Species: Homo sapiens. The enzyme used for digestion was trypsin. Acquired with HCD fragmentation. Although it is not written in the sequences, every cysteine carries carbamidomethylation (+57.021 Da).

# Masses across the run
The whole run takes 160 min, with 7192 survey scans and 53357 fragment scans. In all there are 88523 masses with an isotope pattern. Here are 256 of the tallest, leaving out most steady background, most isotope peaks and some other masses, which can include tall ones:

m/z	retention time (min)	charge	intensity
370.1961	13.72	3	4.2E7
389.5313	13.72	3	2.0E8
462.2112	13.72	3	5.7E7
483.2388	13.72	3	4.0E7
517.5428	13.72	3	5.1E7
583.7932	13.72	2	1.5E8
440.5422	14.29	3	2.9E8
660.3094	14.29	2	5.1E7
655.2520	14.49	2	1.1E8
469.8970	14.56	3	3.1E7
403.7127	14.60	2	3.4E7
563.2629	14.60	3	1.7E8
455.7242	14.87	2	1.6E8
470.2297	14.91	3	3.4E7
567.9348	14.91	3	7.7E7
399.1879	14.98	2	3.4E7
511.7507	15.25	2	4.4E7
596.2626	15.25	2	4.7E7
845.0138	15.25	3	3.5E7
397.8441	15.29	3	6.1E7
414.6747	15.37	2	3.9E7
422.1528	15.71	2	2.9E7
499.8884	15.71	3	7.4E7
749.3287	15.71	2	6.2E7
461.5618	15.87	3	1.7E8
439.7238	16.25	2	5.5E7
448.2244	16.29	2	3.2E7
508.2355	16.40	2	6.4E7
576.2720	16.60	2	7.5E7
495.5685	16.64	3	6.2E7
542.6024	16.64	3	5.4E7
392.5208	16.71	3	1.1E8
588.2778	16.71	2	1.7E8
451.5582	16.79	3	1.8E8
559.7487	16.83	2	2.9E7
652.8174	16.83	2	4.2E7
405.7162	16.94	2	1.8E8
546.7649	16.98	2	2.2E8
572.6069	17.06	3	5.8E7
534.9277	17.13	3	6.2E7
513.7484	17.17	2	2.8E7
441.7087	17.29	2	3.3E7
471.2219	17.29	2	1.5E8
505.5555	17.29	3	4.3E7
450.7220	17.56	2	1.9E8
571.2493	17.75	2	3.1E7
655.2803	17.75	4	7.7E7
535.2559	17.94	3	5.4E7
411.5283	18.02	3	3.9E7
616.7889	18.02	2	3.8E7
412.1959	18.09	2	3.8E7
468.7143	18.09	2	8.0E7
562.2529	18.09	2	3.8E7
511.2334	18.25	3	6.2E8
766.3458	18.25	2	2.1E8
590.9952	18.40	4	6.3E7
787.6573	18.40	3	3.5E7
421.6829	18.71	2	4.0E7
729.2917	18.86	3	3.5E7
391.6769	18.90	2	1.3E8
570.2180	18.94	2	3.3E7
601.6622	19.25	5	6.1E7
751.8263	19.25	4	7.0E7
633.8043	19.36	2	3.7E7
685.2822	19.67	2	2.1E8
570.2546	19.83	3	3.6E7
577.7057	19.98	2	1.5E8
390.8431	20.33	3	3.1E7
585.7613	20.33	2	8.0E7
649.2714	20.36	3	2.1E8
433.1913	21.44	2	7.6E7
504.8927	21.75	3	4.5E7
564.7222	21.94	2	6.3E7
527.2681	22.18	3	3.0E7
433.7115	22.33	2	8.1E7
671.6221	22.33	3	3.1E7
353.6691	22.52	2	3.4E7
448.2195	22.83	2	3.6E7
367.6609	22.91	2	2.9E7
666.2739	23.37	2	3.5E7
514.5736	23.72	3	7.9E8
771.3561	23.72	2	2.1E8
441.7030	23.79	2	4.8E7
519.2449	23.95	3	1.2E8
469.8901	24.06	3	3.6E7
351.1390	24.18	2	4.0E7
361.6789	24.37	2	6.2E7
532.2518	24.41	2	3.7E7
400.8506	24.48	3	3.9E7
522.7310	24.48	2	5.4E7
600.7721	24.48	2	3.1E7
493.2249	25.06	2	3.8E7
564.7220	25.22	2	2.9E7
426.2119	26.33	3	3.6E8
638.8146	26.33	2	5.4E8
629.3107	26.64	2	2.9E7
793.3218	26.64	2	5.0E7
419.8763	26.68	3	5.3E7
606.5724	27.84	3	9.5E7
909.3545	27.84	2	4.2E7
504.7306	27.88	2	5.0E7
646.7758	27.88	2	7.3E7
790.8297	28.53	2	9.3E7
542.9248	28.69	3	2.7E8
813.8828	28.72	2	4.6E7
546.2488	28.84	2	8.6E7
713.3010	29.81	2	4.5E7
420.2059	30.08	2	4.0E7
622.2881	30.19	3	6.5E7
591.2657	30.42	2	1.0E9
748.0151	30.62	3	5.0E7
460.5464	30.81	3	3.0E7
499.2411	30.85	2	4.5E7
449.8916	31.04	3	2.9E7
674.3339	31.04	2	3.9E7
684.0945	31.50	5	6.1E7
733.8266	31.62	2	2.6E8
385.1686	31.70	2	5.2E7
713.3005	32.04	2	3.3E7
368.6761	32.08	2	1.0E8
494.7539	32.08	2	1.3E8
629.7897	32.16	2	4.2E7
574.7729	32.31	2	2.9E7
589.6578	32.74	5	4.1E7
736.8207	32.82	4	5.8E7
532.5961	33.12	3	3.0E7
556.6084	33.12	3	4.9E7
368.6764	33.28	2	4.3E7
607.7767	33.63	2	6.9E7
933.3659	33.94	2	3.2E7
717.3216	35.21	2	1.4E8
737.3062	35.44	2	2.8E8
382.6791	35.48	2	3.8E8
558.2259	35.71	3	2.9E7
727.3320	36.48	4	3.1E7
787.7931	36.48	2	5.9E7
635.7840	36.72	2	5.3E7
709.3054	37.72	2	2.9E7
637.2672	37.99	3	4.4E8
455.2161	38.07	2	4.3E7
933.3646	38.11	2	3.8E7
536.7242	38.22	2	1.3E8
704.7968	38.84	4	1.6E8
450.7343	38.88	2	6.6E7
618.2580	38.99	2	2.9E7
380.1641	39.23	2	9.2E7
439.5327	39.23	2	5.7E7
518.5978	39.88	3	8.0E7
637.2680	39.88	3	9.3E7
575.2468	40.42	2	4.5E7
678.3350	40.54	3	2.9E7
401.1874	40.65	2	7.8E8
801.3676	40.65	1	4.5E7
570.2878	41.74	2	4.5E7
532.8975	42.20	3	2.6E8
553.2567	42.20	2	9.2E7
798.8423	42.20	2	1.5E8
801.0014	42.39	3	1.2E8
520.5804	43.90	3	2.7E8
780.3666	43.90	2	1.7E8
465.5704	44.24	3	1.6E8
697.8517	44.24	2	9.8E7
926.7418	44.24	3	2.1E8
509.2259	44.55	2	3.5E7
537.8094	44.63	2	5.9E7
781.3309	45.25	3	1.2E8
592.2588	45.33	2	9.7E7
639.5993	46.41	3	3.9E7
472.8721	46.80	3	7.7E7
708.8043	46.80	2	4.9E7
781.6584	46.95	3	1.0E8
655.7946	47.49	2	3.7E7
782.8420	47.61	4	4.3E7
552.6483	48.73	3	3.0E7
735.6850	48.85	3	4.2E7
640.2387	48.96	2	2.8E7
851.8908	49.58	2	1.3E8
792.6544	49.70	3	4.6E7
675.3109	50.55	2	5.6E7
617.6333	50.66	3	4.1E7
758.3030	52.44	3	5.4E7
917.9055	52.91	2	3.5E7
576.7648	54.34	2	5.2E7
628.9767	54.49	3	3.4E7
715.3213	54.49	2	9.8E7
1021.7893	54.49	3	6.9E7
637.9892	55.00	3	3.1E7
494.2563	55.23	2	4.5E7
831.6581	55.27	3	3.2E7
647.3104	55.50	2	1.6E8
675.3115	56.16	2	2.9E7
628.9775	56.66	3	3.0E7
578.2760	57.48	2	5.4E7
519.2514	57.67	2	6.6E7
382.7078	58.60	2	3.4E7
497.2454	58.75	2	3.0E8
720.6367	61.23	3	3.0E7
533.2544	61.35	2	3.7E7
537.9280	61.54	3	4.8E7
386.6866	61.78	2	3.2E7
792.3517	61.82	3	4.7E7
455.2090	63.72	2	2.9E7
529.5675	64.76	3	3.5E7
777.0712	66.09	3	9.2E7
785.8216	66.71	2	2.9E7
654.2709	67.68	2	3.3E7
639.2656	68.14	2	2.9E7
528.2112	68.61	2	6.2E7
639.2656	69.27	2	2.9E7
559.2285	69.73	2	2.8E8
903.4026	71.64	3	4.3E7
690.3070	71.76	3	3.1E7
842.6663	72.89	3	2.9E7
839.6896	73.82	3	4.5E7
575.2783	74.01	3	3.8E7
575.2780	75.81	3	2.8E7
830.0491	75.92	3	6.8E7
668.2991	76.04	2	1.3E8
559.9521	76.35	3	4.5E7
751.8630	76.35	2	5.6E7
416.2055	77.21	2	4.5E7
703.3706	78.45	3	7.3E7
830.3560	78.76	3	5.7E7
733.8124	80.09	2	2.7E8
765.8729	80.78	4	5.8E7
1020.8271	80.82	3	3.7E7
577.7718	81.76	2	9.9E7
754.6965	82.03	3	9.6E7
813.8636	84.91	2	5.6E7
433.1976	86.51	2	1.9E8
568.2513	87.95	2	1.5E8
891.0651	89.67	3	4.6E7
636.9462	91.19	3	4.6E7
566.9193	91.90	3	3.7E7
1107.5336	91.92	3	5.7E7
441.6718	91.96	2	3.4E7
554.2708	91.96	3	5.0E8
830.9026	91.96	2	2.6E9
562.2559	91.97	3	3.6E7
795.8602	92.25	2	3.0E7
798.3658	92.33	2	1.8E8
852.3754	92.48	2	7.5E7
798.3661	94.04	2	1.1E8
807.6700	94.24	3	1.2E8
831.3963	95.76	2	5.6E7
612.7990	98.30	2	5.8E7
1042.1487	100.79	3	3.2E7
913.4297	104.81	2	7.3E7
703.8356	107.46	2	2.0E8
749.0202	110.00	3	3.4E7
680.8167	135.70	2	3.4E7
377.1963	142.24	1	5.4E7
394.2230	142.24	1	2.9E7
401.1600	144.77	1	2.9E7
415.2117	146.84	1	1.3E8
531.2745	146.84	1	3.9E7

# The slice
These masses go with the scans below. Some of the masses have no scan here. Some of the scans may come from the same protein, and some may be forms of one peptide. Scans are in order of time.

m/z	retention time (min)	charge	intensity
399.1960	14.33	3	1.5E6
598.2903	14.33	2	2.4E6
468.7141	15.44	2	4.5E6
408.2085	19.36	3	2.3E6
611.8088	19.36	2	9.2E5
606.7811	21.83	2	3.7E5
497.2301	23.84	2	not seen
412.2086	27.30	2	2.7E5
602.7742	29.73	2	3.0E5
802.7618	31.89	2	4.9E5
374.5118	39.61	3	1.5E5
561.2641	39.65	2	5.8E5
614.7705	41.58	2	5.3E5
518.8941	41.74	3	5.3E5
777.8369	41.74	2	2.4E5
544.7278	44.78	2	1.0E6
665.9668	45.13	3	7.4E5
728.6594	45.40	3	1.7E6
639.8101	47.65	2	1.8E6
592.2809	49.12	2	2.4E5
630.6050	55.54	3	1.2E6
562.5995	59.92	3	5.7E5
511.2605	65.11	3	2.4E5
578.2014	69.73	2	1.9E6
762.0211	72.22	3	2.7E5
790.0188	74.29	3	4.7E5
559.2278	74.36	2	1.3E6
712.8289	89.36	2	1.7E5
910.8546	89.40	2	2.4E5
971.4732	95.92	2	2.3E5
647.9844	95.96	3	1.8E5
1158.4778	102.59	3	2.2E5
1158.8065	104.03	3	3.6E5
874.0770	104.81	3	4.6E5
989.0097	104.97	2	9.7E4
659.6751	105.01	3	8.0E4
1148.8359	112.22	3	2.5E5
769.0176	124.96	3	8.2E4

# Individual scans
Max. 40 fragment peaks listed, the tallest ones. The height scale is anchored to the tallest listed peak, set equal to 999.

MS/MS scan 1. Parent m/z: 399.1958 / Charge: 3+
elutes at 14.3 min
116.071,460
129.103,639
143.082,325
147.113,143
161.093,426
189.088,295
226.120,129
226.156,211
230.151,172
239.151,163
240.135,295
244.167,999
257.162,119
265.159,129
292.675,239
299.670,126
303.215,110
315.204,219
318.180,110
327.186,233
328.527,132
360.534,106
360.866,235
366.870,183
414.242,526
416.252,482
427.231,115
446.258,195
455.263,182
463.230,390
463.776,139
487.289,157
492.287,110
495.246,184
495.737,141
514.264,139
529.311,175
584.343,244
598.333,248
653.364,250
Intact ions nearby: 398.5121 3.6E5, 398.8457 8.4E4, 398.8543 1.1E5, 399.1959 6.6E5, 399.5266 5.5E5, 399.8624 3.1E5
Peak assignments:
147.11 → y1+ +K
244.17 → y2+ +P
315.20 → y3+ +A
416.25 → y4+ +T
487.29 → y5+ +A
584.34 → y6+ +P
292.68 → y6++
189.09 → b2+ +ST
129.10 → y1-H2O+
226.16 → y2-H2O+
653.36 → y7-H3PO4+
327.19 → y7-H3PO4++
455.26 → y9-H3PO4++
495.25 → y9-H2O++
495.74 → y9-NH3++
427.23 → b4-H2O+
514.26 → b5-H3PO4+
161.09 → a2+
257.16 → internal QK
Top candidate: STQKS[+79.9663]PATAPK [0.98]
Source protein: Rho GTPase-activating protein 1 (ARHGAP1, Q07960)

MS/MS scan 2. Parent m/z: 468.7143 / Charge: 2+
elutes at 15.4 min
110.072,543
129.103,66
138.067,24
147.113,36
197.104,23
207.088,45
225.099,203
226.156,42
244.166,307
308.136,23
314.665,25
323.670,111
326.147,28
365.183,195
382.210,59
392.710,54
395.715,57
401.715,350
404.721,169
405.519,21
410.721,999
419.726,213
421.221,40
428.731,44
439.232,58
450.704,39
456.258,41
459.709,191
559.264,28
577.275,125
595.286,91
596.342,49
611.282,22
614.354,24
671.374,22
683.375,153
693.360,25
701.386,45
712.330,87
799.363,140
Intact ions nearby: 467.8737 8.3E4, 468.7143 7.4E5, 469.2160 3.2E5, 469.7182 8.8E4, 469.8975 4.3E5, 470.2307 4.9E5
Peak assignments:
147.11 → y1+ +K
244.17 → y2+ +P
611.28 → y5+ +LSS[+79.9663]
712.33 → y6+ +T
799.36 → y7+ +S
225.10 → b2+ +HS
326.15 → b3+ +T
439.23 → b4+ +L
129.10 → y1-H2O+
226.16 → y2-H2O+
614.35 → y6-H3PO4+
701.39 → y7-H3PO4+
207.09 → b2-H2O+
308.14 → b3-H2O+
421.22 → b4-H2O+
595.29 → b6-H3PO4+
197.10 → a2+
419.73 → p-H3PO4++
459.71 → p-H2O++
110.07 → immonium H
Top candidate: HSTLSS[+79.9663]PK [0.75]; else HSTLS[+79.9663]SPK [0.20]
The doubt is over which residue is modified.
Source protein: Pleckstrin homology domain-containing family A member 5 (PLEKHA5, Q9HAU0)

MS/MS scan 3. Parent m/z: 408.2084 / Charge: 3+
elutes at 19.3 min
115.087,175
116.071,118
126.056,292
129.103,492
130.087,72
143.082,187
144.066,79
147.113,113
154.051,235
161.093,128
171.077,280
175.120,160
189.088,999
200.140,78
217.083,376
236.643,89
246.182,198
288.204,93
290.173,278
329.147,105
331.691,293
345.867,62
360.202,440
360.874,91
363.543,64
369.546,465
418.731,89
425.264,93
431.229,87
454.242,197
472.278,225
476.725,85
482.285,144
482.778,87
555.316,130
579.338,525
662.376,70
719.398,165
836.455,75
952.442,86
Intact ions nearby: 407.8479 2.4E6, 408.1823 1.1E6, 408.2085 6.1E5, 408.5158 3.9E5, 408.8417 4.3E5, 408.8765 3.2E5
Peak assignments:
147.11 → y1+ +K
246.18 → y2+ +V
472.28 → y4+ +PE
236.64 → y4++
952.44 → y8+
476.73 → y8++
143.08 → b2+ +AA
129.10 → y1-H2O+
130.09 → y1-NH3+
555.32 → y5-H3PO4+
115.09 → a2+
Top candidate: AAKPTTT[+79.9663]PEVK [0.70]; else AAKPT[+79.9663]TTPEVK [0.15]; else AAKPTT[+79.9663]TPEVK [0.10]
The doubt is over which residue is modified.
Source protein: Microtubule-associated protein 1B (MAP1B, P46821)

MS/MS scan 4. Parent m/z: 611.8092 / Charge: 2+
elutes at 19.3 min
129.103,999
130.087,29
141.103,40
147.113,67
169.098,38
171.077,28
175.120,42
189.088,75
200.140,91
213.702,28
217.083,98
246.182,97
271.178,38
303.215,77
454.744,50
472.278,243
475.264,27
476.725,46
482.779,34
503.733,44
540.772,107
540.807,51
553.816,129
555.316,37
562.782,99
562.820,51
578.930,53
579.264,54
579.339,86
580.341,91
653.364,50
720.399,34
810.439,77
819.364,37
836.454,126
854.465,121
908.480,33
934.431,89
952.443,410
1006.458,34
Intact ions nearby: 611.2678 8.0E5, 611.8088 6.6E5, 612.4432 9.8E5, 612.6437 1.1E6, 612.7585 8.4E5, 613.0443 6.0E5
Peak assignments:
147.11 → y1+ +K
246.18 → y2+ +V
472.28 → y4+ +PE
952.44 → y8+
476.73 → y8++
540.77 → y9++ +K
271.18 → b3+ +AAK
129.10 → y1-H2O+
130.09 → y1-NH3+
555.32 → y5-H3PO4+
854.47 → y8-H3PO4+
934.43 → y8-H2O+
653.36 → b7-H3PO4+
562.82 → p-H3PO4++
Top candidate: AAKPTTT[+79.9663]PEVK [0.85]; else AAKPTT[+79.9663]TPEVK [0.10]
The doubt is over which residue is modified.
Source protein: Microtubule-associated protein 1B (MAP1B, P46821)

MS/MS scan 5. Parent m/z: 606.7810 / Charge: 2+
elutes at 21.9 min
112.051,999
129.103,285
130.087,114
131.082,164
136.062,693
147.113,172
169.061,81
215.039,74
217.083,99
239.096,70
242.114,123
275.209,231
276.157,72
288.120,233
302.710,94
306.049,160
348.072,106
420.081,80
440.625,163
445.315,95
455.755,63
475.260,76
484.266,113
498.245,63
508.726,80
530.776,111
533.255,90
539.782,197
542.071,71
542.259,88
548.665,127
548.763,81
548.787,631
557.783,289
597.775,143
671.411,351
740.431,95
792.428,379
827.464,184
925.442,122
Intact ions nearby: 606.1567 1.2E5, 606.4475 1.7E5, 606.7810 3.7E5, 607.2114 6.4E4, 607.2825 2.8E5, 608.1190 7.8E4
Peak assignments:
147.11 → y1+ +K
275.21 → y2+ +K
445.32 → y4+ +AV
671.41 → y6+ +PE
925.44 → y8+ +SS[+79.9663]
542.26 → y10++ +GT
288.12 → b3+ +[+42.0106]-SGT
129.10 → y1-H2O+
130.09 → y1-NH3+
740.43 → y7-H3PO4+
827.46 → y8-H3PO4+
533.26 → y10-H2O++
169.06 → b2-H2O+
597.78 → p-H2O++
Top candidate: [+42.0106]-SGTSS[+79.9663]PEAVKK [0.95]; else [+42.0106]-SGTS[+79.9663]SPEAVKK [0.05]
The doubt is over which residue is modified.
Source protein: Protein MON2 homolog (MON2, Q7Z3U7)

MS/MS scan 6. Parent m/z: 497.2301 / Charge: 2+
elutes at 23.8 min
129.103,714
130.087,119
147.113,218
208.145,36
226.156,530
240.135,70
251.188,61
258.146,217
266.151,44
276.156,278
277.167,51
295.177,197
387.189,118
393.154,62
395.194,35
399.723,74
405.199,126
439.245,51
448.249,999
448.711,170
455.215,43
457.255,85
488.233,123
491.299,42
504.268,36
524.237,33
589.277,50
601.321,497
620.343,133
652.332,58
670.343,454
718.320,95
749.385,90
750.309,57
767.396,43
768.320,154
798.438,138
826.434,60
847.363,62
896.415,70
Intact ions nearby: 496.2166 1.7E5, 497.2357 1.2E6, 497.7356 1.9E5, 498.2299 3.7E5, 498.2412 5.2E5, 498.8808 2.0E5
Peak assignments:
147.11 → y1+ +K
276.16 → y2+ +E
405.20 → y3+ +E
129.10 → y1-H2O+
130.09 → y1-NH3+
258.15 → y2-H2O+
387.19 → y3-H2O+
488.23 → p-H2O++
Top candidate: QM[+15.9949]AELEEK [0.40]; else KM[+15.9949]EPDTEK [0.15]; else GAESPFEEK [0.15]
Another sequence also explains some of the peaks.

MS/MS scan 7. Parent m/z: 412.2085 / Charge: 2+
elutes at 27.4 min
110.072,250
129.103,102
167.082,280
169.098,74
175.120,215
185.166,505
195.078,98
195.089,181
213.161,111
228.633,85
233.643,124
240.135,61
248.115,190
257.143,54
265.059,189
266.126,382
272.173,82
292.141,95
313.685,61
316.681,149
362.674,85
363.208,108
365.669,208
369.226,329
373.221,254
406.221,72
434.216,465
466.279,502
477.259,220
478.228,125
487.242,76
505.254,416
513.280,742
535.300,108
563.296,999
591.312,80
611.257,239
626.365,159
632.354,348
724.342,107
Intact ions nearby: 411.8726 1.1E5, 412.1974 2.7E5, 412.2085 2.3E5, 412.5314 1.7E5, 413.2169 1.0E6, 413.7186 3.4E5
Peak assignments:
175.12 → y1+ +R
373.22 → y3+ +PT
611.26 → y5+ +GT[+79.9663]
724.34 → y6+ +L
362.67 → y6++
213.16 → b2+ +VL
228.63 → y4-H3PO4++
513.28 → y5-H3PO4+
257.14 → y5-H3PO4++
626.37 → y6-H3PO4+
313.69 → y6-H3PO4++
185.17 → a2+
Top candidate: VLGT[+79.9663]PTR [0.99]
Source protein: Glycogen synthase kinase-3 beta (GSK3B, P49841) (or a close relative)

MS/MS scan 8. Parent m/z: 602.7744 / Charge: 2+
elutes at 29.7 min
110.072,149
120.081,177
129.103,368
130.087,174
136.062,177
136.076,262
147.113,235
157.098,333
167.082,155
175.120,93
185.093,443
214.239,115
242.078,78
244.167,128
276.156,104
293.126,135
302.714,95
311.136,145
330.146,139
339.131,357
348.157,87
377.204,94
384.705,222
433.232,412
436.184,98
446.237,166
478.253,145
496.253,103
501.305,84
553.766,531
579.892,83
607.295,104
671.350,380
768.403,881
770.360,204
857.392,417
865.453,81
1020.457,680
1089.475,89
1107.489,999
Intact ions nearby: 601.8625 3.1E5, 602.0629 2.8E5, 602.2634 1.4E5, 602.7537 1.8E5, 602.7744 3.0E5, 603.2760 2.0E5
Peak assignments:
147.11 → y1+ +K
276.16 → y2+ +E
377.20 → y3+ +T
478.25 → y4+ +T
607.30 → y5+ +E
770.36 → y6+ +Y
857.39 → y7+ +S
1020.46 → y8+ +Y
1107.49 → y9+ +S
185.09 → b2+ +PS
348.16 → b3+ +Y
129.10 → y1-H2O+
130.09 → y1-NH3+
1089.48 → y9-H2O+
167.08 → b2-H2O+
330.15 → b3-H2O+
157.10 → a2+
136.08 → immonium Y
Top candidate: PSYSYETTEK [0.99]
Source protein: Microtubule-associated protein 1B (MAP1B, P46821)

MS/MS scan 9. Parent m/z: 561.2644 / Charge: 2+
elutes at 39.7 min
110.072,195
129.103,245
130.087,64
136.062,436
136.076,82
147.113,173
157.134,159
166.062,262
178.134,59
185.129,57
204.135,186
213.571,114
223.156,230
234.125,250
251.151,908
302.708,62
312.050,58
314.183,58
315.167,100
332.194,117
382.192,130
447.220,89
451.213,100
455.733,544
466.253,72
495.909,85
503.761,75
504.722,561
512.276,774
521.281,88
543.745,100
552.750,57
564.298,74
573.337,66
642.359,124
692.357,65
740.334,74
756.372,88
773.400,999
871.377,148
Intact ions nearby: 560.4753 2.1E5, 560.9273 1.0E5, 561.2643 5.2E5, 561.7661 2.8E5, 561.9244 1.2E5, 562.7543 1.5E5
Peak assignments:
147.11 → y1+ +K
204.14 → y2+ +G
332.19 → y3+ +Q
573.34 → y5+ +LQ
740.33 → y6+ +S[+79.9663]
871.38 → y7+ +M
504.72 → y8++ +H
251.15 → b2+ +LH
382.19 → b3+ +M
129.10 → y1-H2O+
130.09 → y1-NH3+
314.18 → y3-H2O+
315.17 → y3-NH3+
642.36 → y6-H3PO4+
773.40 → y7-H3PO4+
455.73 → y8-H3PO4++
451.21 → b4-H3PO4+
564.30 → b5-H3PO4+
692.36 → b6-H3PO4+
223.16 → a2+
512.28 → p-H3PO4++
552.75 → p-NH3++
110.07 → immonium H
Top candidate: LHMS[+79.9663]LQQGK [0.99]
Source protein: BAR/IMD domain-containing adapter protein 2 (BAIAP2, Q9UQB8)

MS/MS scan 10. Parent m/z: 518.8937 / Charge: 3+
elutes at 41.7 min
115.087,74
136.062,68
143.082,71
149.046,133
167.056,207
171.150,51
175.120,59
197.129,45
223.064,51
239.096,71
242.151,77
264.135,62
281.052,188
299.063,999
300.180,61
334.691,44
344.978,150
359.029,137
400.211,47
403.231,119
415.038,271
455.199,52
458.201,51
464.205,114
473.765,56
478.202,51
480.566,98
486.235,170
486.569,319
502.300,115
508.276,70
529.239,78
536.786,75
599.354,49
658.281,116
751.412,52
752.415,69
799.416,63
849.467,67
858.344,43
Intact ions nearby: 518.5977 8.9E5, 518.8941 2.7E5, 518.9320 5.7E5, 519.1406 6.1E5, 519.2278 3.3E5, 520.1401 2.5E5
Peak assignments:
175.12 → y1+ +R
403.23 → y3+ +VE
502.30 → y4+ +V
599.35 → y5+ +P
300.18 → y5++
458.20 → b4+
529.24 → b5+ +A
658.28 → b6+ +E
334.69 → y6-H3PO4++
799.42 → y7-H3PO4+
400.21 → y7-H3PO4++
858.34 → b8-H3PO4+
478.20 → b9-H3PO4++
486.24 → p-H3PO4+++
Top candidate: GRDEAEMS[+79.9663]PVVER [0.99]
Source protein: Paralemmin-3 (PALM3, A6NDB9)

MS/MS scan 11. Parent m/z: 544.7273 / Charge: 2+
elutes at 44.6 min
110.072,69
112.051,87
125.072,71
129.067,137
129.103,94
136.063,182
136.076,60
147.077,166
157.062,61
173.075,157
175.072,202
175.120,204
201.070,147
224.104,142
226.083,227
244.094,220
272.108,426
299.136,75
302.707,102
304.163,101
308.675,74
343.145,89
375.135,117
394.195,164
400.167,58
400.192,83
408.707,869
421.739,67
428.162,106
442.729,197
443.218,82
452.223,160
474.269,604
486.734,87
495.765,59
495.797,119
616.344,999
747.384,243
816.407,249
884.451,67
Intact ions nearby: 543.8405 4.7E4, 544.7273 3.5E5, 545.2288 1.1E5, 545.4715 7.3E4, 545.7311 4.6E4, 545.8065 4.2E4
Peak assignments:
175.12 → y1+ +R
304.16 → y2+ +E
474.27 → y4+ +GL
616.34 → y6+ +AA
308.68 → y6++
747.38 → y7+ +M
175.07 → b2+ +SS
816.41 → y8-H3PO4+
408.71 → y8-H3PO4++
452.22 → y9-H3PO4++
157.06 → b2-H2O+
244.09 → b3-H3PO4+
375.14 → b4-H3PO4+
147.08 → a2+
129.07 → internal AG
Top candidate: SSS[+79.9663]MAAGLER [0.98]
Source protein: BAR/IMD domain-containing adapter protein 2 (BAIAP2, Q9UQB8)

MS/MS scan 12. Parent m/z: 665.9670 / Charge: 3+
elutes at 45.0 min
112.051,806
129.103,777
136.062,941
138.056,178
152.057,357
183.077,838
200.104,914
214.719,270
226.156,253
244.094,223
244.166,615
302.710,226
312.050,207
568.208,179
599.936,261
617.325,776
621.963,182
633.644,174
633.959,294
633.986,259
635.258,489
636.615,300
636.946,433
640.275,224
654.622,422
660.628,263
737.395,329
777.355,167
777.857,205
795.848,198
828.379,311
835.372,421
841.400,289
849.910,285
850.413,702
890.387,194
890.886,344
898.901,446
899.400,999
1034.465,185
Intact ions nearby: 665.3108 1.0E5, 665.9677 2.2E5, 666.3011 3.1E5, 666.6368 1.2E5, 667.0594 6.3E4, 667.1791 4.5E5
Peak assignments:
244.17 → y2+ +PK
635.26 → y5+ +SHS[+79.9663]
835.37 → y7+ +SL
1034.47 → y9+ +AQ
777.36 → y13++
898.90 → y15++ +NE
200.10 → b2+ +AQ
129.10 → y1-H2O+
226.16 → y2-H2O+
737.40 → y7-H3PO4+
849.91 → y15-H3PO4++
890.39 → y15-NH3++
183.08 → b2-NH3+
777.86 → y13++ iso1
890.89 → y15-NH3++ iso1
Top candidate: AQNEFKDEAQSLSHS[+79.9663]PK [0.80]; else AQNEFKDEAQSLS[+79.9663]HSPK [0.10]
The doubt is over which residue is modified.
Source protein: PDZ domain-containing protein 8 (PDZD8, Q8NEN9)

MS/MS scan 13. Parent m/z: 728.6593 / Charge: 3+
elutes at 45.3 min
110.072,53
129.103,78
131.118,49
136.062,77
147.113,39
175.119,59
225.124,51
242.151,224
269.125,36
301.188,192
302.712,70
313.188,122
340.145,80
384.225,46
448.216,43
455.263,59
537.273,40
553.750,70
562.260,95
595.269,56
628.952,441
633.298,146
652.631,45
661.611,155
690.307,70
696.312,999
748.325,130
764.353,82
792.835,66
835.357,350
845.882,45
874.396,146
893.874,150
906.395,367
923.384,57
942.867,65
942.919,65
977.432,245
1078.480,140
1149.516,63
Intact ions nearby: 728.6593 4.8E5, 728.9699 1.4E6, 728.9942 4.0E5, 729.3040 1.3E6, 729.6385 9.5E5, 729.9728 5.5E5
Peak assignments:
175.12 → y1+ +R
448.22 → y4+ +TGD
562.26 → y5+ +N
633.30 → y6+ +A
748.33 → y7+ +D
835.36 → y8+ +S
906.40 → y9+ +A
977.43 → y10+ +A
1078.48 → y11+ +T
1149.52 → y12+ +A
242.15 → b2+ +IQ
313.19 → b3+ +A
384.23 → b4+ +A
455.26 → b5+ +A
225.12 → b2-NH3+
Top candidate: IQAAAST[+79.9663]PTNATAASDANTGDR [0.65]; else IQAAAS[+79.9663]TPTNATAASDANTGDR [0.25]; else IQAAASTPT[+79.9663]NATAASDANTGDR [0.10]
The doubt is over which residue is modified.
Source protein: Glycogen synthase kinase-3 beta (GSK3B, P49841)

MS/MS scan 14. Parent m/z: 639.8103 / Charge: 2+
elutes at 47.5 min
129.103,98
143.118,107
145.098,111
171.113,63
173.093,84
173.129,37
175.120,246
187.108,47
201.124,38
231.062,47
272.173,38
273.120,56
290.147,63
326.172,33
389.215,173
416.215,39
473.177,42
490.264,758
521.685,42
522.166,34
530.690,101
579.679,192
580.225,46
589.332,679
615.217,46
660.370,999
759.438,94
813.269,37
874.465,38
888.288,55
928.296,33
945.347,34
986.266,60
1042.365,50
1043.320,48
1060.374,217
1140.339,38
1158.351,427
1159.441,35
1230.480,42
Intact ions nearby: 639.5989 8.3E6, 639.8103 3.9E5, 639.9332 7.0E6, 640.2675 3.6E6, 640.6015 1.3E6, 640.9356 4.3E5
Peak assignments:
175.12 → y1+ +R
272.17 → y2+ +P
326.17 → b3+ +VPE
Top candidate: VPEVVQTSS[+79.9663]PR [0.25]; else VPEVVQTS[+79.9663]SPR [0.15]; else VPEVVQT[+79.9663]SSPR [0.10]
The doubt is over which residue is modified.
Source protein: Paralemmin-3 (PALM3, A6NDB9), if the peptide is right

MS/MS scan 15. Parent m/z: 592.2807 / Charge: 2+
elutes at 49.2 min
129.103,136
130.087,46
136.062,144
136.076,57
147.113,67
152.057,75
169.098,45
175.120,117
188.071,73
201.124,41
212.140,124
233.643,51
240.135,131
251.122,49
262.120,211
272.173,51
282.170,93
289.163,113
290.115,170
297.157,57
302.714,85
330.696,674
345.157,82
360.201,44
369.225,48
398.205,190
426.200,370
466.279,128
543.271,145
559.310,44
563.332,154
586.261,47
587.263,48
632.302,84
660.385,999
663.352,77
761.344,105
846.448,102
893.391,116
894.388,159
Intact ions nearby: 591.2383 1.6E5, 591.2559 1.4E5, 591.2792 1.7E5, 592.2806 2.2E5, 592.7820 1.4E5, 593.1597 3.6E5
Peak assignments:
175.12 → y1+ +R
272.17 → y2+ +P
369.23 → y3+ +P
466.28 → y4+ +P
563.33 → y5+ +P
282.17 → y5++
660.39 → y6+ +P
330.70 → y6++
846.45 → y8+ +GE
240.14 → b3-H3PO4+
297.16 → b4-H3PO4+
426.20 → b5-H3PO4+
Top candidate: GS[+79.9663]LGEPPPPPR [0.99]
Source protein: C-Jun-amino-terminal kinase-interacting protein 1 (MAPK8IP1, Q9UQF2)

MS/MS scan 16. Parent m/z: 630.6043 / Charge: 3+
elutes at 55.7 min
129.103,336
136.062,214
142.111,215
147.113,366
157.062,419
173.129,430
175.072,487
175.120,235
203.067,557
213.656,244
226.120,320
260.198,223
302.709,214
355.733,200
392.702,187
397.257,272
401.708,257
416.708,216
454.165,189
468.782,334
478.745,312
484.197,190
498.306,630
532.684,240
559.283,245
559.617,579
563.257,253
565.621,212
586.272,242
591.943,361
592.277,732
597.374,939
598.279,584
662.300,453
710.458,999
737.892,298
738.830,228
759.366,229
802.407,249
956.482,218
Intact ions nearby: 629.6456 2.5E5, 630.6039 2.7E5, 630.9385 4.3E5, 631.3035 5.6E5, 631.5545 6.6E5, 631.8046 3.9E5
Peak assignments:
147.11 → y1+ +K
260.20 → y2+ +L
397.26 → y3+ +H
498.31 → y4+ +T
597.37 → y5+ +V
710.46 → y6+ +L
355.73 → y6++
468.78 → y8++ +PE
203.07 → b2+ +SD
129.10 → y1-H2O+
175.07 → a2+
Top candidate: SDDS[+79.9663]KSSS[+79.9663]PELVTHLK [0.30]; else SDDSKS[+79.9663]SS[+79.9663]PELVTHLK [0.25]; else SDDSKSS[+79.9663]S[+79.9663]PELVTHLK [0.25]; else SDDS[+79.9663]KS[+79.9663]SSPELVTHLK [0.05]
The doubt is over which residue is modified.
Source protein: Rho GTPase-activating protein 1 (ARHGAP1, Q07960)

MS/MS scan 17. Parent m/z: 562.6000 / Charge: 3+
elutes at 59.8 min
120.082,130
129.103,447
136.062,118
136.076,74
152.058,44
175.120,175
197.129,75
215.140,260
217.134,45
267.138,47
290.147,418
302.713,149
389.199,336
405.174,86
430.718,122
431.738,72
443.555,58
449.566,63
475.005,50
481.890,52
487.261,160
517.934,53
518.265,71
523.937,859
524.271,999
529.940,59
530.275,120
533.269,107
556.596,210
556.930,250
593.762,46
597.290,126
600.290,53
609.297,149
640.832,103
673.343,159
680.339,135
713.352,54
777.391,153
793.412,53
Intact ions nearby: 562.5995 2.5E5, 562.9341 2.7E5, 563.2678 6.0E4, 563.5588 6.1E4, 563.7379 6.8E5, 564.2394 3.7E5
Peak assignments:
175.12 → y1+ +R
290.15 → y2+ +D
405.17 → y3+ +D
533.27 → y4+ +K
267.14 → y4++
680.34 → y5+ +F
777.39 → y6+ +P
389.20 → y6++
593.76 → y9++ +DLT[+79.9663]
481.89 → y11+++ +KE
430.72 → y7-H3PO4++
487.26 → y8-H3PO4++
609.30 → y10-H3PO4++
673.34 → y11-H3PO4++
597.29 → b5-H2O+
215.14 → a2+
529.94 → p-H3PO4+++
556.60 → p-H2O+++
120.08 → immonium F
556.93 → p-H2O+++ iso1
Top candidate: ELKEDLT[+79.9663]PFKDDR [0.99]
Source protein: Isoform 1 of Transmembrane protein 181 (TMEM181, Q9P2C4-1)

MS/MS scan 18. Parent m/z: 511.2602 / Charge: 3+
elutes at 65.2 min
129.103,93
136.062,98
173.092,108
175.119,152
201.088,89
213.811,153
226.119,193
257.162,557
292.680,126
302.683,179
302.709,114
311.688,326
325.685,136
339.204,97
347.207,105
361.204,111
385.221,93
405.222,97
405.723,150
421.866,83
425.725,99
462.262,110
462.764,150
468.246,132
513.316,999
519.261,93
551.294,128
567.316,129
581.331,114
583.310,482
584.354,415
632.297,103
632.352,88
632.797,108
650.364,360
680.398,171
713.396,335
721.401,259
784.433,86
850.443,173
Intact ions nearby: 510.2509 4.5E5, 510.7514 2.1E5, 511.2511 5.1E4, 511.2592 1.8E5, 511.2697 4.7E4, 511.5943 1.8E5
Peak assignments:
175.12 → y1+ +R
513.32 → y4+ +PQL
257.16 → y4++
584.35 → y5+ +A
292.68 → y5++
713.40 → y6+ +E
784.43 → y7+ +A
468.25 → y12+++
385.22 → b3+ +ERV
551.29 → b5-H3PO4+
650.36 → b6-H3PO4+
325.69 → b6-H3PO4++
721.40 → b7-H3PO4+
361.20 → b7-H3PO4++
850.44 → b8-H3PO4+
425.73 → b8-H3PO4++
173.09 → internal AE-CO
201.09 → internal AE
226.12 → internal PQ
339.20 → internal PQL
Top candidate: ERVPS[+79.9663]VAEAPQLR [0.99]
Source protein: KN motif and ankyrin repeat domain-containing protein 2 (KANK2, Q63ZY3)

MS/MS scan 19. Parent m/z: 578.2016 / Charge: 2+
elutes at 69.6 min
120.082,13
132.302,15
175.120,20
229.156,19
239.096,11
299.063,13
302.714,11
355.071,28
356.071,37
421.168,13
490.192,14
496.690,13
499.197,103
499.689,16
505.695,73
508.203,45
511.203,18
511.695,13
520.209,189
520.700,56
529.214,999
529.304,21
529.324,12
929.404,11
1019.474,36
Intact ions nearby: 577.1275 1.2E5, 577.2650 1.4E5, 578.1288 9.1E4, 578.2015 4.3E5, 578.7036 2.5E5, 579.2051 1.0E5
Peak assignments: none made
Top candidate: unidentified

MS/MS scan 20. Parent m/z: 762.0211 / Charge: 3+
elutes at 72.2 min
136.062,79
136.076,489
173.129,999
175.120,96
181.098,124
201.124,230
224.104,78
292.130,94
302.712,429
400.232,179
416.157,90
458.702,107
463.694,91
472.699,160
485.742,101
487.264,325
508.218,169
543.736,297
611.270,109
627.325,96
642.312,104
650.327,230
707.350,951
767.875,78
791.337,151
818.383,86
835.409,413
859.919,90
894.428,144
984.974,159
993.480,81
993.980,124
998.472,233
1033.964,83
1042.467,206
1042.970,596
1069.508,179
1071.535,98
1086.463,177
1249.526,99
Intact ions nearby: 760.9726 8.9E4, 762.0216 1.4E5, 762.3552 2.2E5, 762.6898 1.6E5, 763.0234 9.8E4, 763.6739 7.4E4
Peak assignments:
175.12 → y1+ +R
400.23 → y3+ +PQ
487.26 → y4+ +S
650.33 → y5+ +Y
707.35 → y6+ +G
835.41 → y7+ +Q
998.47 → y8+ +Y
1069.51 → y9+ +A
627.33 → y11++ +IA
767.88 → y14++ +HGS
859.92 → y16++ +PS
1042.47 → y19++ +PTS[+79.9663]
201.12 → b2+ +SI
472.70 → b9++
818.38 → y7-NH3+
894.43 → y17-H3PO4++
993.48 → y19-H3PO4++
1033.96 → y19-NH3++
463.69 → b9-H2O++
173.13 → a2+
292.13 → internal YQ
136.08 → immonium Y
993.98 → y19-H3PO4++ iso1
Top candidate: SIPTS[+79.9663]PSHGSIAAYQGYSPQR [0.95]
Source protein: Pleckstrin homology domain-containing family A member 5 (PLEKHA5, Q9HAU0)

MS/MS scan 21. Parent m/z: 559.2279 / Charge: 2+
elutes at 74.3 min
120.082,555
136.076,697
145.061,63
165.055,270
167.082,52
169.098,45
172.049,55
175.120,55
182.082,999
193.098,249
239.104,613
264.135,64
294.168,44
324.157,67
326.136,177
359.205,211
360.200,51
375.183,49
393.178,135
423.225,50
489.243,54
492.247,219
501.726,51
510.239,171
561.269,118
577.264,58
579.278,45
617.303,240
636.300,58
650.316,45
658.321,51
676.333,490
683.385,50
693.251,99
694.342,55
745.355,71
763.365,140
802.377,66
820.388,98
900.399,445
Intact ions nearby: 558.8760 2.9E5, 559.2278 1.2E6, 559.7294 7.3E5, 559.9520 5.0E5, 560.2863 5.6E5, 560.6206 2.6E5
Peak assignments:
182.08 → y1+ +Y
239.10 → y2+ +G
326.14 → y3+ +S
693.25 → b6+
694.34 → b7-H3PO4+
510.24 → p-H3PO4++
324.16 → internal PPE
423.23 → internal PPEV
136.08 → immonium Y
Top candidate: TTS[+79.9663]PPEVSGY [0.60]; else TT[+79.9663]SPPEVSGY [0.10]
The doubt is over which residue is modified.
Source protein: Microtubule-associated protein 1B (MAP1B, P46821), if the peptide is right

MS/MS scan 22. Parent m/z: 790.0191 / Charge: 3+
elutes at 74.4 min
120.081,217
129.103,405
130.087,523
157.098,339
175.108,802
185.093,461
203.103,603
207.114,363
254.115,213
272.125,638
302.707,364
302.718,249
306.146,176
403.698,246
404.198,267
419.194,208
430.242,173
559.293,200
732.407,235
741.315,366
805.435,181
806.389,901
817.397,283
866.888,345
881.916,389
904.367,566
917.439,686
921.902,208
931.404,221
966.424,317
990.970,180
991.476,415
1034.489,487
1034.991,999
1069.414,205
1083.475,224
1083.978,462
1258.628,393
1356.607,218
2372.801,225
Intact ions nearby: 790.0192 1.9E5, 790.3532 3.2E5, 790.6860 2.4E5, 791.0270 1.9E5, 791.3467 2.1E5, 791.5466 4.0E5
Peak assignments:
904.37 → y8+
1356.61 → y12+
966.42 → y17++
1083.48 → y19++ +SF
203.10 → b2+ +TT
129.10 → y1-H2O+
130.09 → y1-NH3+
404.20 → y4-H3PO4+
806.39 → y8-H3PO4+
403.70 → y8-H3PO4++
1258.63 → y12-H3PO4+
817.40 → y15-H3PO4++
881.92 → y16-H3PO4++
921.90 → y16-H2O++
917.44 → y17-H3PO4++
990.97 → y18-H3PO4++
1034.49 → y19-H3PO4++
185.09 → b2-H2O+
272.13 → b3-H2O+
419.19 → b4-H2O+
175.11 → a2+
306.15 → internal SFA
120.08 → immonium F
991.48 → y18-H3PO4++ iso1
1034.99 → y19-H3PO4++ iso1
1083.98 → y19++ iso1
Top candidate: TTSFAESCKPVQQPSAFGS[+79.9663]MK [0.70]; else TTSFAESCKPVQQPS[+79.9663]AFGSMK [0.20]
The doubt is over which residue is modified.
Source protein: Glycogen synthase kinase-3 beta (GSK3B, P49841)

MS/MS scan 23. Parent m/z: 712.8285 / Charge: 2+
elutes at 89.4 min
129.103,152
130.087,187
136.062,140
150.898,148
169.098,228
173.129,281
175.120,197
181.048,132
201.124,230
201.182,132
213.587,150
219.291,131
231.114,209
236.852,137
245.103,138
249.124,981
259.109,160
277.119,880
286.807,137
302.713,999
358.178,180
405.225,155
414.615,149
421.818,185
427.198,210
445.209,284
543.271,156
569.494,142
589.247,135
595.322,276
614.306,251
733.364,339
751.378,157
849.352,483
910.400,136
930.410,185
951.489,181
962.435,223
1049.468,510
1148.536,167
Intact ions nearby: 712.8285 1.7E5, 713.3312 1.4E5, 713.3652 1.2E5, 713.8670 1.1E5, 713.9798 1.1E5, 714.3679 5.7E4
Peak assignments:
595.32 → y6+
849.35 → y8+ +SS[+79.9663]
962.44 → y9+ +I
1049.47 → y10+ +S
1148.54 → y11+ +V
277.12 → b2+ +EF
751.38 → y8-H3PO4+
951.49 → y10-H3PO4+
259.11 → b2-H2O+
358.18 → b3-H2O+
445.21 → b4-H2O+
249.12 → a2+
169.10 → internal PA
173.13 → internal SI-CO
201.12 → internal SI
405.23 → internal PAHV
Top candidate: EFVSISS[+79.9663]PAHVAT [0.80]; else EFVSIS[+79.9663]SPAHVAT [0.10]
The doubt is over which residue is modified.
Source protein: E3 ubiquitin-protein ligase CBL (CBL, P22681)

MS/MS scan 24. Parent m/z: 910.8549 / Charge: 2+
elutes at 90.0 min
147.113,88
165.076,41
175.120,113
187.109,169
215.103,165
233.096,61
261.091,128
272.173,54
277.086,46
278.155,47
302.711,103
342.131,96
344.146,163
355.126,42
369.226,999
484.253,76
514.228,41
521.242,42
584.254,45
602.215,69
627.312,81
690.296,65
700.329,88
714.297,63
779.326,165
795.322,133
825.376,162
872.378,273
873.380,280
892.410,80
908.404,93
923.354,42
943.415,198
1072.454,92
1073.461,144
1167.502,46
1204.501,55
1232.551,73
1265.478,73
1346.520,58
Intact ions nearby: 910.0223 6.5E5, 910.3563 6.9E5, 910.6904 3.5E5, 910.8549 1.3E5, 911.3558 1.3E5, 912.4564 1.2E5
Peak assignments:
175.12 → y1+ +R
272.17 → y2+ +P
369.23 → y3+ +P
484.25 → y4+ +D
700.33 → y6+ +TD
872.38 → y8+ +GD
943.42 → y9+ +A
1072.45 → y10+ +E
342.13 → b3+ +PED
602.22 → b5+ +ME
233.10 → internal ME-CO
261.09 → internal ME
277.09 → internal EM[+15.9949]
873.38 → y8+ iso1
Top candidate: PEDMEM[+15.9949]EAGDTDDPPR [0.98]
Source protein: Ubiquitin carboxyl-terminal hydrolase 7 (USP7, Q93009)

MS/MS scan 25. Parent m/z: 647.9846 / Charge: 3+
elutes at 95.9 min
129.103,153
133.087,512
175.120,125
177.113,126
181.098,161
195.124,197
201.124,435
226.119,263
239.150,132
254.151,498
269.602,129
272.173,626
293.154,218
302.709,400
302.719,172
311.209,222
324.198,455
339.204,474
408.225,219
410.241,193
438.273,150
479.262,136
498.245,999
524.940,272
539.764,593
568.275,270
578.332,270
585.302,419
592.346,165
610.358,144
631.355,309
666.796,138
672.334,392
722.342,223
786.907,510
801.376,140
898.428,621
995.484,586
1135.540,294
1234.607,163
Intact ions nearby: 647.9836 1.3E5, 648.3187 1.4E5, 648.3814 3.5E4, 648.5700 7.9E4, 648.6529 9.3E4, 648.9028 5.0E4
Peak assignments:
175.12 → y1+ +R
272.17 → y2+ +P
585.30 → y5+ +PSE
293.15 → y5++
672.33 → y6+ +S
801.38 → y7+ +E
898.43 → y8+ +P
995.48 → y9+ +P
498.25 → y9++
666.80 → y12++ +VGT[+79.9663]
610.36 → b7+
568.28 → y5-NH3+
539.76 → y10-H3PO4++
1135.54 → y11-H3PO4+
1234.61 → y12-H3PO4+
786.91 → y16-H3PO4++
254.15 → b3-H2O+
479.26 → b6-H2O+
592.35 → b7-H2O+
201.12 → internal SL
226.12 → internal PAG
339.20 → internal LPAG
438.27 → internal PAGLV
Top candidate: ASLPAGLVGT[+79.9663]PPESPSEPR [0.99]
Source protein: Paralemmin-3 (PALM3, A6NDB9)

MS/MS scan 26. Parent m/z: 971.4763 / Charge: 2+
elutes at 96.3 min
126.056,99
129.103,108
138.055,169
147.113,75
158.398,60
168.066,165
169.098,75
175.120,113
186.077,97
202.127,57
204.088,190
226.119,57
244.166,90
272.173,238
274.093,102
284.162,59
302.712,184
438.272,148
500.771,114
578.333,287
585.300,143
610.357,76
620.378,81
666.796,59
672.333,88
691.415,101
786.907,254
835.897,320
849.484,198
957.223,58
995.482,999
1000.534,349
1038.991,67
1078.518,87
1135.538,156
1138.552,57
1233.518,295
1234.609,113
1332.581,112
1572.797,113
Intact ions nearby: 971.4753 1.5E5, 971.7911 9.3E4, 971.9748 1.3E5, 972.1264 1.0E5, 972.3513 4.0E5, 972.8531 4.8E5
The same neutral mass as scan 25, at another charge and at about the same time. Shared peaks include scan 25's b7+, y1+, y2+, y5+, y6+, y9+ and y12++.
Peak assignments:
175.12 → y1+ +R
272.17 → y2+ +P
585.30 → y5+ +PSE
672.33 → y6+ +S
995.48 → y9+ +PPE
1233.52 → y11+ +GT[+79.9663]
1332.58 → y12+ +V
666.80 → y12++
835.90 → y16++
610.36 → b7+
1078.52 → y10-H3PO4+
1135.54 → y11-H3PO4+
1234.61 → y12-H3PO4+
786.91 → y16-H3PO4++
691.42 → b8-H2O+
849.48 → b10-H3PO4+
1572.80 → b17-H3PO4+
244.17 → a3+
169.10 → internal PA
226.12 → internal PAG
438.27 → internal PAGLV
Top candidate: ASLPAGLVGT[+79.9663]PPESPSEPR [0.99]
Source protein: Paralemmin-3 (PALM3, A6NDB9)

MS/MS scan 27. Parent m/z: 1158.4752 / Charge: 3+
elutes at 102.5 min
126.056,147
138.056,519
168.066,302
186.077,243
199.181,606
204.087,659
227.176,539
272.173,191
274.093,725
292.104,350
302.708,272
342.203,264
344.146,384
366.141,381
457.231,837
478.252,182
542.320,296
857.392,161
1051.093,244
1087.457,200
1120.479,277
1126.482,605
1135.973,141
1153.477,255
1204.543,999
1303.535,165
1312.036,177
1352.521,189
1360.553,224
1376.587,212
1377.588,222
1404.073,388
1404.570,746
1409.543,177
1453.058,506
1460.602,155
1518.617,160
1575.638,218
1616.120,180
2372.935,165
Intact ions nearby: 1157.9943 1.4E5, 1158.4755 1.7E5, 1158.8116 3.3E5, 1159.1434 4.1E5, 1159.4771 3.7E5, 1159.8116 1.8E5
Peak assignments:
478.25 → y4+
857.39 → y7+ +SYE
1204.54 → y10+ +PSY
1376.59 → y12+ +GD
1312.04 → y24++
227.18 → b2+ +LL
342.20 → b3+ +D
457.23 → b4+ +D
1135.97 → y21-NH3++
1360.55 → y25-NH3++
199.18 → a2+
344.15 → internal LDD
1377.59 → y12+ iso1
Top candidate: LLDDIS[+79.9663]NGYDDSEDGGHTLGDPSYSYETTEK [0.60]; else LLDDISNGY[+79.9663]DDSEDGGHTLGDPSYSYETTEK [0.15]; else LLDDISNGYDDSEDGGHT[+79.9663]LGDPSYSYETTEK [0.10]; else LLDDISNGYDDS[+79.9663]EDGGHTLGDPSYSYETTEK [0.05]
The doubt is over which residue is modified.
Source protein: Microtubule-associated protein 1B (MAP1B, P46821)

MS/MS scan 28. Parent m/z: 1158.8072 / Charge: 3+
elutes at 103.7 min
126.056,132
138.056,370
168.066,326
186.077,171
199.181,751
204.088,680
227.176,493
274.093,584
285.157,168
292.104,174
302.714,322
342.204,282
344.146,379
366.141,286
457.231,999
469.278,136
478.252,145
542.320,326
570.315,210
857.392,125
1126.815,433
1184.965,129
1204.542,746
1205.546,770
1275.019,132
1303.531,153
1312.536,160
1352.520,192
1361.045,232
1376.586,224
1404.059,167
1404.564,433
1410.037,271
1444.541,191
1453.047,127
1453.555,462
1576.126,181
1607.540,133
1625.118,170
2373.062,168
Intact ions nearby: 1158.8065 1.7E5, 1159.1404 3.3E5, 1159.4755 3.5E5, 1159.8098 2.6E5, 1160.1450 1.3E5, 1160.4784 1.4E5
Peak assignments:
478.25 → y4+
857.39 → y7+ +SYE
1204.54 → y10+ +PSY
1376.59 → y12+ +GD
1453.05 → y26++
227.18 → b2+ +LL
342.20 → b3+ +D
457.23 → b4+ +D
570.32 → b5+ +I
1444.54 → y26-NH3++
199.18 → a2+
542.32 → a5+
344.15 → internal LDD
1205.55 → y10+ iso1
Top candidate: LLDDISN[+0.9840]GY[+79.9663]DDSEDGGHTLGDPSYSYETTEK [0.85]
Source protein: Microtubule-associated protein 1B (MAP1B, P46821)

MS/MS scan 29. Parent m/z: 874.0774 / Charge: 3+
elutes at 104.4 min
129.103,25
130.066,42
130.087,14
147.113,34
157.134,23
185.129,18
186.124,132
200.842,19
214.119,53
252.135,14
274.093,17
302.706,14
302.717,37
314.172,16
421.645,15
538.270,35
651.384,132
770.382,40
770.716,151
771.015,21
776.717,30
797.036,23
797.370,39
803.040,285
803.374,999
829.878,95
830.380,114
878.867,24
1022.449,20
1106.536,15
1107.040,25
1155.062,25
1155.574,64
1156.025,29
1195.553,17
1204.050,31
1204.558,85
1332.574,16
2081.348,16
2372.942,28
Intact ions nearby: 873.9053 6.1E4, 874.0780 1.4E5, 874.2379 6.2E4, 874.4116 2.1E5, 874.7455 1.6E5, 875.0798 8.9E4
Peak assignments:
147.11 → y1+ +K
651.38 → y7+
538.27 → y10++ +SRT[+79.9663]
1204.05 → y22++
803.04 → y22+++
214.12 → b2+ +NV
129.10 → y1-H2O+
130.09 → y1-NH3+
1106.54 → y21-H3PO4++
1155.06 → y22-H3PO4++
1195.55 → y22-NH3++
186.12 → a2+
1107.04 → y21-H3PO4++ iso1
1204.56 → y22++ iso1
Top candidate: NVPPGLDEYNPFSDSRT[+79.9663]PPPGGVK [0.30]; else NVPPGLDEYNPFSDS[+79.9663]RTPPPGGVK [0.25]
The doubt is over which residue is modified.
Source protein: Secretory carrier-associated membrane protein 1 (SCAMP1, O15126), if the peptide is right

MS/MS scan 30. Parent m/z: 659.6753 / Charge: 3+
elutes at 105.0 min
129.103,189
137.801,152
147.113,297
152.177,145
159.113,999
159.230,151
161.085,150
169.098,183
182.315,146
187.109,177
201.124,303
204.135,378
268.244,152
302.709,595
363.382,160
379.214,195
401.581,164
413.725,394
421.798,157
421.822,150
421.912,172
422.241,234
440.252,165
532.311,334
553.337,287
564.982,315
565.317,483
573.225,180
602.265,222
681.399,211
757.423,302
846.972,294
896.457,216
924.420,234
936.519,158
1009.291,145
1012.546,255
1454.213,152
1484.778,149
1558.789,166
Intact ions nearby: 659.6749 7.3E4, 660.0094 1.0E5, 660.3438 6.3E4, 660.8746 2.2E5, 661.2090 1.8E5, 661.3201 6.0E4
Peak assignments:
147.11 → y1+ +K
204.14 → y2+ +G
532.31 → y5+ +SLQ
757.42 → y7+ +PQ
379.21 → y7++
924.42 → y8+ +S[+79.9663]
187.11 → b2+ +SV
129.10 → y1-H2O+
413.73 → y8-H3PO4++
1012.55 → y10-H3PO4+
846.97 → y17-H3PO4++
169.10 → b2-H2O+
936.52 → b10-H2O+
159.11 → a2+
201.12 → internal SL
440.25 → internal PAGLT
553.34 → internal PAGLTL
Top candidate: SVPAGLTLQSVS[+79.9663]PQSLQGK [0.90]
Source protein: Pleckstrin homology domain-containing family A member 5 (PLEKHA5, Q9HAU0)

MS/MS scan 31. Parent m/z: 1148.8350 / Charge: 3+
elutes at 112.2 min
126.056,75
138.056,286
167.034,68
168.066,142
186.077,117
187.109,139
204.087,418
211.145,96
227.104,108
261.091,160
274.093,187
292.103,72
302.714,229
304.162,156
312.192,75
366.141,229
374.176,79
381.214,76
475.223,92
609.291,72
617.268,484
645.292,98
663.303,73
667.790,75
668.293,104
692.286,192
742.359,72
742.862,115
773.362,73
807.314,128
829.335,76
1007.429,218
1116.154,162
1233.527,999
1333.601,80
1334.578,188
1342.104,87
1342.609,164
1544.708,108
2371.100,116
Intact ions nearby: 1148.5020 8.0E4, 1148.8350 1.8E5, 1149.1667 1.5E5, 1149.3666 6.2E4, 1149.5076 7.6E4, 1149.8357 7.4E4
Peak assignments:
304.16 → y2+ +ER
692.29 → y6+
807.31 → y7+ +N[+0.9840]
1007.43 → y9+ +SI
1233.53 → y11+ +PE
617.27 → y11++
1334.58 → y12+ +T
667.79 → y12++
1544.71 → y14+ +PL
261.09 → b2+ +ME
374.18 → b3+ +L
475.22 → b4+ +T
663.30 → b6+ +ST
1342.10 → y26-H3PO4++
645.29 → b6-H2O+
211.15 → internal PL
227.10 → internal PE
312.19 → internal PLT
668.29 → y12++ iso1
1342.61 → y26-H3PO4++ iso1
Top candidate: MELTSTPS[+79.9663]QESAGGDLQSPLTPESIN[+0.9840]GTDDER isolated at M+1 [0.90]
Source protein: Homer protein homolog 1 (HOMER1, Q86YM7)

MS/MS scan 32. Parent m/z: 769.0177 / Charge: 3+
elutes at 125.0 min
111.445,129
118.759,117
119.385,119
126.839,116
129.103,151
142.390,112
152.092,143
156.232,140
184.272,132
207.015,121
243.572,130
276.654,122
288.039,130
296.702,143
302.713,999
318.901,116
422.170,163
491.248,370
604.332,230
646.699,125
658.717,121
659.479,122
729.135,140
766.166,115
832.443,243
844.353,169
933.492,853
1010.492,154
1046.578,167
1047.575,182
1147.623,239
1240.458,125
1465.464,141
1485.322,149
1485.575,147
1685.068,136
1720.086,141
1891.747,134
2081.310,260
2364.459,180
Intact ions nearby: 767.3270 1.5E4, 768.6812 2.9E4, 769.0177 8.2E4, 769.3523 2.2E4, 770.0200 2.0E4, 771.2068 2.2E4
Peak assignments:
491.25 → y4+
604.33 → y5+ +L
832.44 → y7+ +DL
933.49 → y8+ +T
1046.58 → y9+ +I
1147.62 → y10+ +T
129.10 → y1-H2O+
844.35 → b8-H3PO4+
1240.46 → b11-H2O+
1047.58 → y9+ iso1
Top candidate: AAQS[+79.9663]LDEM[+15.9949]SQTITDLLSEQK isolated at M+1 [0.85]; else AAQSLDEM[+15.9949]S[+79.9663]QTITDLLSEQK isolated at M+1 [0.05]
The doubt is over which residue is modified.
Source protein: RB1-inducible coiled-coil protein 1 (RB1CC1, Q8TDY2)

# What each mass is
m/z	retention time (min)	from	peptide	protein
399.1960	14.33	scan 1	STQKS[+79.9663]PATAPK	ARHGAP1
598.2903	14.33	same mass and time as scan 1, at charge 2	STQKS[+79.9663]PATAPK	ARHGAP1
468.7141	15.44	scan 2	HSTLSS[+79.9663]PK (site uncertain)	PLEKHA5
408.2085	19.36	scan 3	AAKPTTT[+79.9663]PEVK (site uncertain)	MAP1B
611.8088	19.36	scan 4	AAKPTTT[+79.9663]PEVK (site uncertain)	MAP1B
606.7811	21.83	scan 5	[+42.0106]-SGTSS[+79.9663]PEAVKK (site uncertain)	MON2
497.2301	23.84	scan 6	QM[+15.9949]AELEEK (only a guess)	-
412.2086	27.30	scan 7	VLGT[+79.9663]PTR	GSK3B (or a close relative)
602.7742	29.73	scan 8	PSYSYETTEK	MAP1B
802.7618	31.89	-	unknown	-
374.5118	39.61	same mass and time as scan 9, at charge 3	LHMS[+79.9663]LQQGK	BAIAP2
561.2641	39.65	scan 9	LHMS[+79.9663]LQQGK	BAIAP2
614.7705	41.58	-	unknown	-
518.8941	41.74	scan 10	GRDEAEMS[+79.9663]PVVER	PALM3
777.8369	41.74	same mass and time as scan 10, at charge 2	GRDEAEMS[+79.9663]PVVER	PALM3
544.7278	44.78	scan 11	SSS[+79.9663]MAAGLER	BAIAP2
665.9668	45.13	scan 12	AQNEFKDEAQSLSHS[+79.9663]PK (site uncertain)	PDZD8
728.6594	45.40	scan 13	IQAAAST[+79.9663]PTNATAASDANTGDR (site uncertain)	GSK3B
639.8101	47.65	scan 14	VPEVVQTSS[+79.9663]PR (only a guess)	PALM3, if the peptide is right
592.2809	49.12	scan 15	GS[+79.9663]LGEPPPPPR	MAPK8IP1
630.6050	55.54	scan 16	SDDS[+79.9663]KSSS[+79.9663]PELVTHLK (site uncertain)	ARHGAP1
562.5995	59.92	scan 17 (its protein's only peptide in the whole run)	ELKEDLT[+79.9663]PFKDDR	TMEM181 (rests on one peptide)
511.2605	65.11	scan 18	ERVPS[+79.9663]VAEAPQLR	KANK2
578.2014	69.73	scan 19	unknown	-
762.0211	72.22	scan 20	SIPTS[+79.9663]PSHGSIAAYQGYSPQR	PLEKHA5
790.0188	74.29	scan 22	TTSFAESCKPVQQPSAFGS[+79.9663]MK (site uncertain)	GSK3B
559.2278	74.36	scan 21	TTS[+79.9663]PPEVSGY (uncertain)	MAP1B, if the peptide is right
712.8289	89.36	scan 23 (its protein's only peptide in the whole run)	EFVSISS[+79.9663]PAHVAT (site uncertain)	CBL (rests on one peptide)
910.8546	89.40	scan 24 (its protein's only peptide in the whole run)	PEDMEM[+15.9949]EAGDTDDPPR	USP7 (rests on one peptide)
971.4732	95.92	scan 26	ASLPAGLVGT[+79.9663]PPESPSEPR	PALM3
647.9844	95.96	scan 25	ASLPAGLVGT[+79.9663]PPESPSEPR	PALM3
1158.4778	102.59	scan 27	LLDDIS[+79.9663]NGYDDSEDGGHTLGDPSYSYETTEK (site uncertain)	MAP1B
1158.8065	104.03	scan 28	LLDDISN[+0.9840]GY[+79.9663]DDSEDGGHTLGDPSYSYETTEK	MAP1B
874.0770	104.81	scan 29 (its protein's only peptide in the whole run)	NVPPGLDEYNPFSDSRT[+79.9663]PPPGGVK (only a guess)	SCAMP1, if the peptide is right (rests on one peptide)
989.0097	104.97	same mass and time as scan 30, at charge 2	SVPAGLTLQSVS[+79.9663]PQSLQGK	PLEKHA5
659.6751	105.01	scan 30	SVPAGLTLQSVS[+79.9663]PQSLQGK	PLEKHA5
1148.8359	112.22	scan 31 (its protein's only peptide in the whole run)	MELTSTPS[+79.9663]QESAGGDLQSPLTPESIN[+0.9840]GTDDER isolated at M+1	HOMER1 (rests on one peptide)
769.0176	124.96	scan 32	AAQS[+79.9663]LDEM[+15.9949]SQTITDLLSEQK isolated at M+1 (site uncertain)	RB1CC1

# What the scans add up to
- Scans 1 and 16: 2 peptides of Rho GTPase-activating protein 1 (ARHGAP1, Q07960). These scans cover residues 44-59 and 219-229 of its 439 residues.
- Scans 2, 20 and 30: 3 peptides of Pleckstrin homology domain-containing family A member 5 (PLEKHA5, Q9HAU0). These scans cover residues 521-528, 540-560 and 596-614 of its 1116 residues.
- Scans 3, 4, 8, 27 and 28: 3 peptides of Microtubule-associated protein 1B (MAP1B, P46821). These scans cover residues 1983-2013 and 2299-2309 of its 2468 residues. Scan 21 may belong here too.
- Scans 7, 13 and 22: 3 peptides of Glycogen synthase kinase-3 beta (GSK3B, P49841). These scans cover residues 7-27, 272-278 and 384-405 of its 420 residues. 1 of the peptides could also come from a close relative.
- Scans 9 and 11: 2 peptides of BAR/IMD domain-containing adapter protein 2 (BAIAP2, Q9UQB8). These scans cover residues 364-373 and 443-451 of its 552 residues.
- Scans 10, 25 and 26: 2 peptides of Paralemmin-3 (PALM3, A6NDB9). These scans cover residues 142-160 and 413-425 of its 673 residues. Scan 14 may belong here too.